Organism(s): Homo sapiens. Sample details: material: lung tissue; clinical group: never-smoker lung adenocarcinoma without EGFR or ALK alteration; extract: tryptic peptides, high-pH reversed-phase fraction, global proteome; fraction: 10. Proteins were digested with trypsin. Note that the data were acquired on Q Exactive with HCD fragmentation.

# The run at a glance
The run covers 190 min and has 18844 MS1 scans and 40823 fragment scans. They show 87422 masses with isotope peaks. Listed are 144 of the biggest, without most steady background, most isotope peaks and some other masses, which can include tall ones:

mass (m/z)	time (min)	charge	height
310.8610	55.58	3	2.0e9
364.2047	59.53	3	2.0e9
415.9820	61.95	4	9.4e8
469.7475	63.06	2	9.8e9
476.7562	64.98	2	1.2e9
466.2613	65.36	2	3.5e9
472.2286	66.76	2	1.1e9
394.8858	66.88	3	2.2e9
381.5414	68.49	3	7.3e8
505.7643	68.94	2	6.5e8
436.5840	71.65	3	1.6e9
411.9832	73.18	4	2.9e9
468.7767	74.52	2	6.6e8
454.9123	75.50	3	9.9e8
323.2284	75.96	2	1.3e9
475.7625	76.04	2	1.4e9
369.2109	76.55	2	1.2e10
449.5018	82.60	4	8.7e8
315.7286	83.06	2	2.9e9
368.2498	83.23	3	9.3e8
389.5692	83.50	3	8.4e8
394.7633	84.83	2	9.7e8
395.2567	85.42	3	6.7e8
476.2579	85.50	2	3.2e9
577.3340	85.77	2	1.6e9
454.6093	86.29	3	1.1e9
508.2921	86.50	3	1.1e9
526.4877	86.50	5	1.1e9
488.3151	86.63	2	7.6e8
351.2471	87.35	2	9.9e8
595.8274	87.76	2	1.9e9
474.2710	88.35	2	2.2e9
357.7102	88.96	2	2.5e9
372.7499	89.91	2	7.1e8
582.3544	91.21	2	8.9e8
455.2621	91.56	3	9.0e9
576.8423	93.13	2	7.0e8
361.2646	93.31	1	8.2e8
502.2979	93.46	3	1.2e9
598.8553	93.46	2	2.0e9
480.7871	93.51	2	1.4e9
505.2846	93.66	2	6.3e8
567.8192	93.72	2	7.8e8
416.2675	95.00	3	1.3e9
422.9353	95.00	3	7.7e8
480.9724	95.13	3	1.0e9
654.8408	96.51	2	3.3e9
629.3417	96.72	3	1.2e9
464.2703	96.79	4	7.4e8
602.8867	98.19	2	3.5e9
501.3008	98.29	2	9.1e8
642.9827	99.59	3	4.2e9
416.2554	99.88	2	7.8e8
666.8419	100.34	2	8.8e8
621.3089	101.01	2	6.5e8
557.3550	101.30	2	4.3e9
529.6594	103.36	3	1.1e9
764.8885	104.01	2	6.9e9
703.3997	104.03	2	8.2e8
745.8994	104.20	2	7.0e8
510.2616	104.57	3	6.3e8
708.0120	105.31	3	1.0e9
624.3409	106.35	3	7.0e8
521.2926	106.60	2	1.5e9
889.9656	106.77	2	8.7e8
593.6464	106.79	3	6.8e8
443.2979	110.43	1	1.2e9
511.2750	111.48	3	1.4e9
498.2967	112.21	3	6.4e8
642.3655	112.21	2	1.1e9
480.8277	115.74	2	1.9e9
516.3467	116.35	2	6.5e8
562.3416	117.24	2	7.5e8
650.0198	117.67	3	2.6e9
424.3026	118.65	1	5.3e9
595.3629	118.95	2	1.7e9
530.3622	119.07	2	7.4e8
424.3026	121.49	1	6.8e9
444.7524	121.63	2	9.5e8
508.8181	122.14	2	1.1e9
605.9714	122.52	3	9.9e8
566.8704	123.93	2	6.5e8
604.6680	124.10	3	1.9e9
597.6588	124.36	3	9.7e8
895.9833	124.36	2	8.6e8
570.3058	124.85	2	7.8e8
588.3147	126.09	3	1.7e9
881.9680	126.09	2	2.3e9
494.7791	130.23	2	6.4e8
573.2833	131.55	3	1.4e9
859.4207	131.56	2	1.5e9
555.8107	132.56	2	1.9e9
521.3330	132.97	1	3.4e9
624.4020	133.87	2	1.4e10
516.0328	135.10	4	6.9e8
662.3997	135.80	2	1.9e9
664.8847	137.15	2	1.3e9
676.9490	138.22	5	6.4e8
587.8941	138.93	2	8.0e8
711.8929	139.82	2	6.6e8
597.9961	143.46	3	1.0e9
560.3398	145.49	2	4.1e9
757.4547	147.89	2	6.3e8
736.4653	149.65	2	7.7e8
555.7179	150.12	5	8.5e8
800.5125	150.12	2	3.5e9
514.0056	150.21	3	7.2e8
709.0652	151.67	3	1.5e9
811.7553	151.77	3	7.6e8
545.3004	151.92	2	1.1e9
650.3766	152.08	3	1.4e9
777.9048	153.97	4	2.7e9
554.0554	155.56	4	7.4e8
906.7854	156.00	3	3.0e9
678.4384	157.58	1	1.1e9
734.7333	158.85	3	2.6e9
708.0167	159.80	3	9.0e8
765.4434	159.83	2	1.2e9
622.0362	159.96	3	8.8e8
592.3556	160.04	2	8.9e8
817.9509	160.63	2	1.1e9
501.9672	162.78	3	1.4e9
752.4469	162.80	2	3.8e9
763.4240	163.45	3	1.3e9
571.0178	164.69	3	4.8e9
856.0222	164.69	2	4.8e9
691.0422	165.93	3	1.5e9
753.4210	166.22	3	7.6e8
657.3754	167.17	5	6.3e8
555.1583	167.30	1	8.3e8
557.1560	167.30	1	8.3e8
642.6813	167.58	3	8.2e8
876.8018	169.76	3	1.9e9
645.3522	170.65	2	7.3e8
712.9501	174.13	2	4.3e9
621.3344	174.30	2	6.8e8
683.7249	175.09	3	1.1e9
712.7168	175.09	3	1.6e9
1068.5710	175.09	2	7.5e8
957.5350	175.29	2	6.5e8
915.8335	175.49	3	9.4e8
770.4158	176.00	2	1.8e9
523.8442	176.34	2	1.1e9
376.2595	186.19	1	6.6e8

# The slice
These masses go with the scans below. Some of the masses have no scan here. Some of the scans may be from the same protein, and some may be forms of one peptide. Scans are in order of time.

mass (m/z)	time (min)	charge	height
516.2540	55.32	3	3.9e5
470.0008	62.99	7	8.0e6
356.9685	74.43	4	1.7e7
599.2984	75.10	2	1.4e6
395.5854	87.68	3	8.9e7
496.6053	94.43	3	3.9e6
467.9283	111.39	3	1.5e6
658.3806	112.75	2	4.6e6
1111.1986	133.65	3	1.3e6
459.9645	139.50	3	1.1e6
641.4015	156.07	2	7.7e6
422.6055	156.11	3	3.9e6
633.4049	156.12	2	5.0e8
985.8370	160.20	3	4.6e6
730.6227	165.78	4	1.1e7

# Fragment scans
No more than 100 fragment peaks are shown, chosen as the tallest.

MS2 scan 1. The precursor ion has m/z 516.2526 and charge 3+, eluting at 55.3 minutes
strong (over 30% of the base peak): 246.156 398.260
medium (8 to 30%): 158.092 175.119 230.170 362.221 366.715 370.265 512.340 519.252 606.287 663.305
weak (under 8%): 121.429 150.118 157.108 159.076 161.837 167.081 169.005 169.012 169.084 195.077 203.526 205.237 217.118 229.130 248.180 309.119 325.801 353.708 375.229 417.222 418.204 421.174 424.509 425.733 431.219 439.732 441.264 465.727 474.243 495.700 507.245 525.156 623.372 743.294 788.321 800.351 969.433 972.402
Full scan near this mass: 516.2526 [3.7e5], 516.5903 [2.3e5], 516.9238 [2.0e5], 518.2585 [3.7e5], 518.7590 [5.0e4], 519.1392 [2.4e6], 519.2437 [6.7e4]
Peak identities: y_1 175.119 | y_2 246.156 | y_4 418.204 | y_5 519.252 | y_6 606.287 | y_7 663.305 | b_2 398.260 | b_4 623.372 | y_1-H2O 157.108 | y_1-NH3 158.092 | y_2-NH3 229.130 | a_2 370.265 | TG internal 159.076 | cleaved tag 230.170
Interpretation: (tmt)-PAPQM(ox)NGSTGDAR (prob. 99%)
From: Constitutive coactivator of PPAR-gamma-like protein 1 (FAM120A, Q9NZB2)

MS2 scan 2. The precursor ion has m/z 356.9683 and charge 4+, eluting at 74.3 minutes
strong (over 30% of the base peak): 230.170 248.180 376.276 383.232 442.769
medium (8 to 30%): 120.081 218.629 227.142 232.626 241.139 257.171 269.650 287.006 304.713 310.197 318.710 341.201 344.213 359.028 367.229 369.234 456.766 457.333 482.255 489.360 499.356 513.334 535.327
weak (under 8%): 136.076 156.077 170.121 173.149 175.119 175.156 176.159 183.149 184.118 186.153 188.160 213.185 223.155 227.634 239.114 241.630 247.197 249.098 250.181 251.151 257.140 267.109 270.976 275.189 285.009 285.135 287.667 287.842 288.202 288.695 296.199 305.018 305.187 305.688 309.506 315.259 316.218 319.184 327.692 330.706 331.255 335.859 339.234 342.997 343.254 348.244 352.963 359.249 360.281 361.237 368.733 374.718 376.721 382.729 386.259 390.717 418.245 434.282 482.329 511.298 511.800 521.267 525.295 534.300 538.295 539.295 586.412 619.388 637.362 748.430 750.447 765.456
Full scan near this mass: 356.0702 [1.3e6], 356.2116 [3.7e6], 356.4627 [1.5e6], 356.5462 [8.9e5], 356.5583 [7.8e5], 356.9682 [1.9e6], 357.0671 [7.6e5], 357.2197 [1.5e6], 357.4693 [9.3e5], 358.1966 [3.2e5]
Peak identities: y_1 376.276 | y_2 513.334 | y_2++ 257.171 | y_3++ 330.706 | y_5+++ 309.506 | b_1 343.254 | b_2 499.356 | b_2++ 250.181 | b_3++ 318.710 | b_4 765.456 | b_4++ 383.232 | b_5++ 456.766 | b_6++ 525.295 | y_1-NH3 359.249 | b_2-NH3 482.329 | b_3-NH3 619.388 | b_3-NH3++ 310.197 | b_4-NH3 748.430 | b_4-NH3++ 374.718 | a_1 315.259 | immonium F 120.081 | cleaved tag 230.170
Interpretation: (tmt)-LRHEFHK(tmt) (prob. 99%)
From: Interferon-induced GTP-binding protein Mx1 (MX1, P20591)

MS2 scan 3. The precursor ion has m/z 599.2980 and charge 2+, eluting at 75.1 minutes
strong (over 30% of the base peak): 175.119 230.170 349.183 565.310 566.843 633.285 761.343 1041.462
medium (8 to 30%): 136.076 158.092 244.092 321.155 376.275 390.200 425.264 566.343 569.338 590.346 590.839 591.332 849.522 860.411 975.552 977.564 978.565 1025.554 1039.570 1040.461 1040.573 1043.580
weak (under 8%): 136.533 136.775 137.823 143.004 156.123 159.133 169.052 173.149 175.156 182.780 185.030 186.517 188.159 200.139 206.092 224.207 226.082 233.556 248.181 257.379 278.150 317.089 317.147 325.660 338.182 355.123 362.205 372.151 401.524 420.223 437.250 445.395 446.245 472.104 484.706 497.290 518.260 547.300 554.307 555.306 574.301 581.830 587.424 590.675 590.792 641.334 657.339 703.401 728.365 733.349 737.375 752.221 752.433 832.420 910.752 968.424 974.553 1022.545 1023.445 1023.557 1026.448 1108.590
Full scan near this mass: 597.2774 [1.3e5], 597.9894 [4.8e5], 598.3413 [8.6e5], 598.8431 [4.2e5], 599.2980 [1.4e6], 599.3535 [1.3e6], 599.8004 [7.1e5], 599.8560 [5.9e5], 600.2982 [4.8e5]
Peak identities: y_1 175.119 | y_2 338.182 | y_3 437.250 | y_4 565.310 | b_1 390.200 | b_2 518.260 | b_3 633.285 | b_4 761.343 | b_5 860.411 | y_1-NH3 158.092 | y_2-NH3 321.155 | y_3-NH3 420.223 | y_4-H2O 547.300 | a_1 362.205 | a_4 733.349 | a_5 832.420 | QDQ internal 372.151 | immonium Y 136.076 | cleaved tag 230.170
Interpretation: (tmt)-C(cam)QDQVYR (prob. 99%)
From: Interferon-induced GTP-binding protein Mx1 (MX1, P20591)

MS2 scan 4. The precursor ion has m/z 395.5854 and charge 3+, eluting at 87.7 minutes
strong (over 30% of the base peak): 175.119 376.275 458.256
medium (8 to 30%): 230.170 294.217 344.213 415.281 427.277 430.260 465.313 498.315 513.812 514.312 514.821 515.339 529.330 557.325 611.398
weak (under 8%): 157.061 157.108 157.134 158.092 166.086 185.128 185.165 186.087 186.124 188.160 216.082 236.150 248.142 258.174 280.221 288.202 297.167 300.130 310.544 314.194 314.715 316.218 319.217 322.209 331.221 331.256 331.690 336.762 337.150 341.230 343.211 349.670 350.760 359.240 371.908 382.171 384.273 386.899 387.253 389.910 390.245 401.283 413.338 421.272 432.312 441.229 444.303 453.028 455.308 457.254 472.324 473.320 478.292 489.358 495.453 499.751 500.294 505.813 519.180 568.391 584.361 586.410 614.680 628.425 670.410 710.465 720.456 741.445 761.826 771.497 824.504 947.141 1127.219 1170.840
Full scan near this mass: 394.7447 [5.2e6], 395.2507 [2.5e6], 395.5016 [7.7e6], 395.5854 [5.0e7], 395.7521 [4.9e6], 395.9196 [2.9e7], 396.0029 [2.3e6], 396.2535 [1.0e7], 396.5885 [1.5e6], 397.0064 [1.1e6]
Peak identities: y_1 175.119 | y_2 331.221 | y_3 444.303 | y_4 515.339 | y_4++ 258.174 | y_5 628.425 | y_5++ 314.715 | y_7++ 421.272 | b_1 344.213 | b_2 458.256 | b_3 557.325 | b_4 670.410 | b_5 741.445 | y_1-H2O 157.108 | y_1-NH3 158.092 | y_2-NH3 314.194 | y_3-NH3 427.277 | y_4-NH3 498.315 | y_5-NH3 611.398 | y_6-NH3 710.465 | y_7-NH3 824.504 | b_2-NH3 441.229 | a_1 316.218 | a_2 430.260 | a_3 529.330 | precursor-NH3+++ 389.910 | LA-CO internal 157.134 | LA internal 185.128 | AIR internal 341.230 | cleaved tag 230.170 | precursor-NH3+++ 13C 390.245
Interpretation: (tmt)-NNVLAIRR (prob. 99%)
From: Olfactomedin-4 (OLFM4, Q6UX06)

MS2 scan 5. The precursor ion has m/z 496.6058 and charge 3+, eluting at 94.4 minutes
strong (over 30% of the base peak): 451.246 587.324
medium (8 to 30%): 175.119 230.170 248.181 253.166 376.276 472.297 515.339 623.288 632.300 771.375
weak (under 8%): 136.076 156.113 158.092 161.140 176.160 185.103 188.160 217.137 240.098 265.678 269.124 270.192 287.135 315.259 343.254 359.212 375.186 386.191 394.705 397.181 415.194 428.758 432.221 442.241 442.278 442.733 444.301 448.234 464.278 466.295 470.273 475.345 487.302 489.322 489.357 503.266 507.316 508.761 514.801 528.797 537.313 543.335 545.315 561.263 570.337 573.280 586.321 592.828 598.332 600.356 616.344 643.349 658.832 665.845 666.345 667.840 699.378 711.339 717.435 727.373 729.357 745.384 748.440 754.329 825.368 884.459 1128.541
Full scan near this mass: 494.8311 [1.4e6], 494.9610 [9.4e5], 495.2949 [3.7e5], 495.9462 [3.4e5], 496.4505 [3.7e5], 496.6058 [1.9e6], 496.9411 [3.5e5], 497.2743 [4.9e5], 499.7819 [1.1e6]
Peak identities: y_1 175.119 | y_3 432.221 | y_4 561.263 | y_5 632.300 | y_6++ 394.705 | y_7++ 451.246 | y_8++ 508.761 | y_9++ 573.280 | b_1 343.254 | b_2 472.297 | b_3 587.324 | b_5++ 428.758 | b_6++ 464.278 | b_7++ 528.797 | b_8++ 592.828 | y_1-NH3 158.092 | y_2-NH3 287.135 | y_3-NH3 415.194 | y_6-NH3 771.375 | y_6-NH3++ 386.191 | y_7-NH3 884.459 | y_7-H2O++ 442.241 | y_7-NH3++ 442.733 | a_1 315.259 | a_2 444.301 | IR internal 270.192 | IRAE internal 470.273 | cleaved tag 230.170
Interpretation: (tmt)-IEDIRAEQER (prob. 99%)
From: Interferon-induced GTP-binding protein Mx1 (MX1, P20591)

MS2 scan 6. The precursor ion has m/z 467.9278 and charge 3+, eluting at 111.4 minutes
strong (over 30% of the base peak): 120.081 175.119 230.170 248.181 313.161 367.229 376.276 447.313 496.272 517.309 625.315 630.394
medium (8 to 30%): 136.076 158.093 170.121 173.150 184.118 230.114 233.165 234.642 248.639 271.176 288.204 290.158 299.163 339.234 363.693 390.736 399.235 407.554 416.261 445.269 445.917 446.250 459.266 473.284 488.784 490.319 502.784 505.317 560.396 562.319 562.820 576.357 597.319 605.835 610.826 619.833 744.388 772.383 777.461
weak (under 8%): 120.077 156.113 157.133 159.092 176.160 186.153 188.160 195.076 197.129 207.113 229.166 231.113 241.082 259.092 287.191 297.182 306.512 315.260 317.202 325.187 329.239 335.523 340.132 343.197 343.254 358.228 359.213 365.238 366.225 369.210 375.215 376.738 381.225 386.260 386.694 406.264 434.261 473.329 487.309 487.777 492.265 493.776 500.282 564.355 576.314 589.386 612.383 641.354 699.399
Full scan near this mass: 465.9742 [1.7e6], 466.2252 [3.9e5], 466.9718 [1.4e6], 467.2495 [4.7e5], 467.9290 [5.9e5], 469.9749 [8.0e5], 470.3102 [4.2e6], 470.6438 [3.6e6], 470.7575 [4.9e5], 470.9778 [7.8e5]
Peak identities: y_1 175.119 | y_2 288.204 | y_3 416.261 | y_4 517.309 | y_5 630.394 | y_6 777.461 | b_1 367.229 | b_1++ 184.118 | b_2 496.272 | b_2++ 248.639 | b_3 625.315 | b_3++ 313.161 | b_4 772.383 | b_4++ 386.694 | y_1-NH3 158.093 | y_2-NH3 271.176 | y_3-NH3 399.235 | y_4-NH3 500.282 | y_5-H2O 612.383 | a_1 339.234 | a_3 597.319 | a_4 744.388 | TQ internal 230.114 | EE-H2O internal 241.082 | EE internal 259.092 | LTQ-H2O internal 325.187 | LTQ internal 343.197 | immonium F 120.081 | cleaved tag 230.170
Interpretation: (tmt)-HEEFLTQLR (prob. 99%)
From: Coiled-coil domain-containing protein 170 (CCDC170, Q8IYT3)

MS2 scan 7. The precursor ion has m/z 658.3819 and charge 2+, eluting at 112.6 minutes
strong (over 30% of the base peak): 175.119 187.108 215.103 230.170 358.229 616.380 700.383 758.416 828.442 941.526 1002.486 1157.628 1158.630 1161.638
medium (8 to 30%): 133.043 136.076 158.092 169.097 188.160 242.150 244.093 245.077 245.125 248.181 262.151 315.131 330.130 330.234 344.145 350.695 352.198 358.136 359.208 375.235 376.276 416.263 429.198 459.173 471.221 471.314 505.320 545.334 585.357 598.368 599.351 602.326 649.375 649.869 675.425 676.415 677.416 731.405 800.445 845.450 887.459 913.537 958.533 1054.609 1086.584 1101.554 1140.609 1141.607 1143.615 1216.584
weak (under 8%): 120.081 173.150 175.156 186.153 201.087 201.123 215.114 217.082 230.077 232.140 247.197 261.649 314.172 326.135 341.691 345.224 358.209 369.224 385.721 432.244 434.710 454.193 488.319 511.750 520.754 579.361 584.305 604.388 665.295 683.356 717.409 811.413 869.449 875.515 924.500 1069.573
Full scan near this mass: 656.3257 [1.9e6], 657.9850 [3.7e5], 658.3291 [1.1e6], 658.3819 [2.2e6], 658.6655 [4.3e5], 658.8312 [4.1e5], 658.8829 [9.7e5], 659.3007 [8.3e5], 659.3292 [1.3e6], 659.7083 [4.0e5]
Peak identities: y_1 175.119 | y_2 262.151 | y_3 375.235 | y_4 488.319 | y_5 616.380 | y_6 731.405 | y_7 845.450 | y_8 958.533 | b_1 358.229 | b_2 471.314 | b_3 585.357 | b_4 700.383 | b_5 828.442 | b_6 941.526 | b_7 1054.609 | y_1-NH3 158.092 | y_2-NH3 245.125 | y_3-NH3 358.209 | y_5-H2O 598.368 | y_5-NH3 599.351 | b_4-NH3 683.356 | b_5-NH3 811.413 | b_6-NH3 924.500 | a_1 330.234 | a_5 800.445 | a_6 913.537 | precursor-H2O++ 649.375 | precursor-NH3++ 649.869 | NDQ internal 358.136 | LNDQ internal 471.221 | cleaved tag 230.170
Interpretation: (tmt)-QLNDQLISR (prob. 99%)
From: Trafficking protein particle complex subunit 8 (TRAPPC8, Q9Y2L5)

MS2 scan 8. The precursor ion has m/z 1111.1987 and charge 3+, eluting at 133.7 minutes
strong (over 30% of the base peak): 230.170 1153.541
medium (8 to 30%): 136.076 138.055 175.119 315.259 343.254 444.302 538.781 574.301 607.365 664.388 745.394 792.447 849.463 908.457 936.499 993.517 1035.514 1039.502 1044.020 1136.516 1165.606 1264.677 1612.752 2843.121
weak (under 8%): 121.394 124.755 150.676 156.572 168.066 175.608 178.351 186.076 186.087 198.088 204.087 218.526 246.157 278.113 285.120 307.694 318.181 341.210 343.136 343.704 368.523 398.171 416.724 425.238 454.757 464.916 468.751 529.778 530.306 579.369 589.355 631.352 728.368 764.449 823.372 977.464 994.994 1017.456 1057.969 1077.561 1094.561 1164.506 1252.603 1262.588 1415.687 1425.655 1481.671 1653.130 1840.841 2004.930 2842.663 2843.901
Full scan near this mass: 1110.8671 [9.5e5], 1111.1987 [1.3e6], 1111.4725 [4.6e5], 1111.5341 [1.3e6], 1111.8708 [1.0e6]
Peak identities: y_1 175.119 | y_2 246.157 | y_5 530.306 | y_6 631.352 | y_7 745.394 | y_8 908.457 | y_9 1039.502 | y_10 1153.541 | y_11 1252.603 | y_12 1415.687 | b_1 343.254 | b_2 444.302 | b_3 607.365 | b_4 664.388 | b_5 792.447 | b_6 849.463 | b_7 936.499 | b_8 993.517 | b_9 1094.561 | b_10 1165.606 | b_11 1264.677 | y_7-NH3 728.368 | y_10-NH3 1136.516 | y_14-CH4SO 1612.752 | y_16-CH4SO 1840.841 | b_3-H2O 589.355 | a_1 315.259 | a_3 579.369 | a_5 764.449 | GQ internal 186.087 | YN internal 278.113 | NNN internal 343.136 | immonium Y 136.076 | cleaved tag 230.170
Interpretation: (tmt)-ITYGQGSGTAVYNNNM(ox)YVNMYNTGNIAR (prob. 99%)
From: Olfactomedin-4 (OLFM4, Q6UX06)

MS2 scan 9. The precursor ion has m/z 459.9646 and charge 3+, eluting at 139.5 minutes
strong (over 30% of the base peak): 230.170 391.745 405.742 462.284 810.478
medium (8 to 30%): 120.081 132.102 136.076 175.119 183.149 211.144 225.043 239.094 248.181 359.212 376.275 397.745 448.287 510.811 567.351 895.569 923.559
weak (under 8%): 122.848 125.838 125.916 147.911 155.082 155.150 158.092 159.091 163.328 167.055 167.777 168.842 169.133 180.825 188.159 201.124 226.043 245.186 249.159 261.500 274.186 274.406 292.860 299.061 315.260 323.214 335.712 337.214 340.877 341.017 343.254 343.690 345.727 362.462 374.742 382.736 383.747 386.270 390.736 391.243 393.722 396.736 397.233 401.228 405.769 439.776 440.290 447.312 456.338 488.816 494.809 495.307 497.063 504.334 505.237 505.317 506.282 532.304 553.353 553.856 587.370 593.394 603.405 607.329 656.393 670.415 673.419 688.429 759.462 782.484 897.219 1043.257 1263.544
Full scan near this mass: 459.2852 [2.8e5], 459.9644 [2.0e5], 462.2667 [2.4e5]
Peak identities: y_1 132.102 | y_2 245.186 | b_1 386.270 | b_4 673.419 | b_4++ 337.214 | b_5 810.478 | b_5++ 405.742 | b_6 923.559 | b_6++ 462.284 | b_7++ 510.811 | b_8++ 567.351 | b_4-NH3 656.393 | b_5-H2O++ 396.736 | b_5-NH3++ 397.233 | a_5 782.484 | a_6 895.569 | cleaved tag 230.170
Interpretation: (tmt)-RISSHIPLII (prob. 99%)
From: Interferon-induced GTP-binding protein Mx1 (MX1, P20591)

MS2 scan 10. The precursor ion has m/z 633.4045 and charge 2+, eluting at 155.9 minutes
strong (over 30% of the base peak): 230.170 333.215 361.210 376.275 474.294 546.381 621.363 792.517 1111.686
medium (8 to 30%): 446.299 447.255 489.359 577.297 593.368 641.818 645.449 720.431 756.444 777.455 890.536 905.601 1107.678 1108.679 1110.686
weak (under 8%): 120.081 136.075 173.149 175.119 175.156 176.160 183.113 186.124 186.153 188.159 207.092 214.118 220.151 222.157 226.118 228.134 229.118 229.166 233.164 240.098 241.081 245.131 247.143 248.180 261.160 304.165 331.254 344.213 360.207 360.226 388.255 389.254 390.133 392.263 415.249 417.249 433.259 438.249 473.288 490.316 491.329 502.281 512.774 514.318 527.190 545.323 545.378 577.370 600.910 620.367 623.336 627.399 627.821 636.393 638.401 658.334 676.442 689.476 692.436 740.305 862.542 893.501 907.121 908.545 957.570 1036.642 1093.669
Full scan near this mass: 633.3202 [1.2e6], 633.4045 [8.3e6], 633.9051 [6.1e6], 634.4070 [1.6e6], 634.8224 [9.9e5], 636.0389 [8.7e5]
Peak identities: y_1 376.275 | y_2 489.359 | y_3 546.381 | y_4 645.449 | y_5 792.517 | y_6 905.601 | b_1 361.210 | b_2 474.294 | b_3 621.363 | b_4 720.431 | b_5 777.455 | b_6 890.536 | a_1 333.215 | a_2 446.299 | a_3 593.368 | a_4 692.436 | a_6 862.542 | IF-CO internal 233.164 | FV internal 247.143 | IF internal 261.160 | FVG internal 304.165 | IFV internal 360.226 | IFVG internal 417.249 | immonium F 120.081 | cleaved tag 230.170
Interpretation: (tmt)-MIFVGIK(tmt) (prob. 99%)
From: Cytochrome c (CYCS, P99999)

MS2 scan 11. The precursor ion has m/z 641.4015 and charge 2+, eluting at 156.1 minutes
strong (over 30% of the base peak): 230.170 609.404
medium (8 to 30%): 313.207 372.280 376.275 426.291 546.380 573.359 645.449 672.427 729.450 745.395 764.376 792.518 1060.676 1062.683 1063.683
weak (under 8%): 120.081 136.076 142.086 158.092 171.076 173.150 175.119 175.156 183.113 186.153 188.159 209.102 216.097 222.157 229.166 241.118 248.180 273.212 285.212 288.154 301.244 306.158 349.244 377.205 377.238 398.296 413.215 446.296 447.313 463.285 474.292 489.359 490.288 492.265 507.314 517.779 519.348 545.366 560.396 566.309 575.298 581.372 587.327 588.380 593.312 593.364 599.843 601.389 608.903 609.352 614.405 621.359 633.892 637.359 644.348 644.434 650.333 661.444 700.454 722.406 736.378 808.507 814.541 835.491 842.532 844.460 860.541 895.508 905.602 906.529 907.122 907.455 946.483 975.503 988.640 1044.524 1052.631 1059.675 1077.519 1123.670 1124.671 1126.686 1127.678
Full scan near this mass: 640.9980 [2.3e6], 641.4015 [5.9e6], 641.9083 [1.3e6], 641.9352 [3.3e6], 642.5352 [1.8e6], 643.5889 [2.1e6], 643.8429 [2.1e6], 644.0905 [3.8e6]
Compared with scan 10, this peptide measures about 15.99 Da heavier. Recurring here: scan 10's y_1, y_2, y_3, y_4, y_5 and y_6. Moved by the same mass: scan 10's b_1 to 377.205, b_2 to 490.288, b_3 to 637.359, b_6 to 906.529.
Peak identities: y_1 376.275 | y_2 489.359 | y_3 546.380 | y_4 645.449 | y_5 792.518 | y_6 905.602 | b_1 377.205 | b_2 490.288 | b_3 637.359 | b_6 906.529 | b_2-CH4SO 426.291 | b_3-CH4SO 573.359 | b_4-CH4SO 672.427 | b_5-CH4SO 729.450 | b_6-CH4SO 842.532 | precursor-CH4SO++ 609.404 | immonium F 120.081 | cleaved tag 230.170
Interpretation: (tmt)-M(ox)IFVGIK(tmt) (prob. 99%)
From: Cytochrome c (CYCS, P99999)

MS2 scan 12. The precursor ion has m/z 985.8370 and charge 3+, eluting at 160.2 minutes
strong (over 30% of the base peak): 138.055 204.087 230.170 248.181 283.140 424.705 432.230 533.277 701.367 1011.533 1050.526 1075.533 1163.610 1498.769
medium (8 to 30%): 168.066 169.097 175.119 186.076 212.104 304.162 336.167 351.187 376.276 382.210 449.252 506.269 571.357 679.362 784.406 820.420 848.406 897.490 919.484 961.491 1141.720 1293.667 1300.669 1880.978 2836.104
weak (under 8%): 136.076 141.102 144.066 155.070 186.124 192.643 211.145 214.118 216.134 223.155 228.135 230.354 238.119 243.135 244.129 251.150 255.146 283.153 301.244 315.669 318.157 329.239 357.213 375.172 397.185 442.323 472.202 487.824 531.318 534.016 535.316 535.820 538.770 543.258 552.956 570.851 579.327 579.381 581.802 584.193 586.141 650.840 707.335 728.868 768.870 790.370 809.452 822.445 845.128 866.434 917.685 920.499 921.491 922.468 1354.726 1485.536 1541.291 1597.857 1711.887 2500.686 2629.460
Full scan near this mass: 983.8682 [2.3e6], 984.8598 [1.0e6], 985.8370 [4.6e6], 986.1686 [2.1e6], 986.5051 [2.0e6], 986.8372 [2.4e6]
Peak identities: y_1 175.119 | y_5 707.335 | y_6 820.420 | y_7 919.484 | y_8 1050.526 | y_9 1163.610 | y_10 1300.669 | y_10++ 650.840 | y_12 1498.769 | y_13 1597.857 | y_14 1711.887 | b_2 432.230 | b_3 533.277 | b_5 701.367 | b_6 848.406 | b_7 961.491 | b_8 1075.533 | b_6-CH4SO 784.406 | b_7-CH4SO 897.490 | b_8-CH4SO 1011.533 | b_11-CH4SO 1293.667 | NPA internal 283.140 | PTH-H2O internal 318.157 | PTH internal 336.167 | M(ox)LN internal 375.172 | PANV internal 382.210 | NPAN internal 397.185 | PTHL internal 449.252 | PAM(ox)LN internal 543.258 | PTHLMV internal 679.362 | cleaved tag 230.170
Interpretation: (tmt)-SDTPAM(ox)LNPANVPTHLMVLC(cam)C(cam)VLR via the M+1 peak (prob. 99%)
From: Constitutive coactivator of PPAR-gamma-like protein 1 (FAM120A, Q9NZB2)

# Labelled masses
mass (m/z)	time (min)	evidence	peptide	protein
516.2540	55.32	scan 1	(tmt)-PAPQM(ox)NGSTGDAR	FAM120A
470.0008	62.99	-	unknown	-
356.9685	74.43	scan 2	(tmt)-LRHEFHK(tmt)	MX1
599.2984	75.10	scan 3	(tmt)-C(cam)QDQVYR	MX1
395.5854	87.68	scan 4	(tmt)-NNVLAIRR	OLFM4
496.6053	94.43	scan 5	(tmt)-IEDIRAEQER	MX1
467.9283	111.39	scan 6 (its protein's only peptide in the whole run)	(tmt)-HEEFLTQLR	CCDC170 (rests on one peptide)
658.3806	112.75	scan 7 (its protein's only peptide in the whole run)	(tmt)-QLNDQLISR	TRAPPC8 (rests on one peptide)
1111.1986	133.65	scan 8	(tmt)-ITYGQGSGTAVYNNNM(ox)YVNMYNTGNIAR	OLFM4
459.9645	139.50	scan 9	(tmt)-RISSHIPLII	MX1
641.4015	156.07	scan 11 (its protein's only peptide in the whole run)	(tmt)-M(ox)IFVGIK(tmt)	CYCS (rests on one peptide)
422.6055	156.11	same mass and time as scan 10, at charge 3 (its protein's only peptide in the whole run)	(tmt)-MIFVGIK(tmt)	CYCS (rests on one peptide)
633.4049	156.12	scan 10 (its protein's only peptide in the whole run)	(tmt)-MIFVGIK(tmt)	CYCS (rests on one peptide)
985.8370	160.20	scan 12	(tmt)-SDTPAM(ox)LNPANVPTHLMVLC(cam)C(cam)VLR via the M+1 peak	FAM120A
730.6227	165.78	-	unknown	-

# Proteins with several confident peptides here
- Scans 1 and 12: 2 peptides of Constitutive coactivator of PPAR-gamma-like protein 1 (FAM120A, Q9NZB2). These scans cover residues 697-720 and 1060-1072 of its 1118 residues.
- Scans 2, 3, 5 and 9: 4 peptides of Interferon-induced GTP-binding protein Mx1 (MX1, P20591). These scans cover residues 407-413, 506-515, 533-539 and 591-600 of its 662 residues.
- Scans 4 and 8: 2 peptides of Olfactomedin-4 (OLFM4, Q6UX06). These scans cover residues 207-214 and 323-350 of its 510 residues.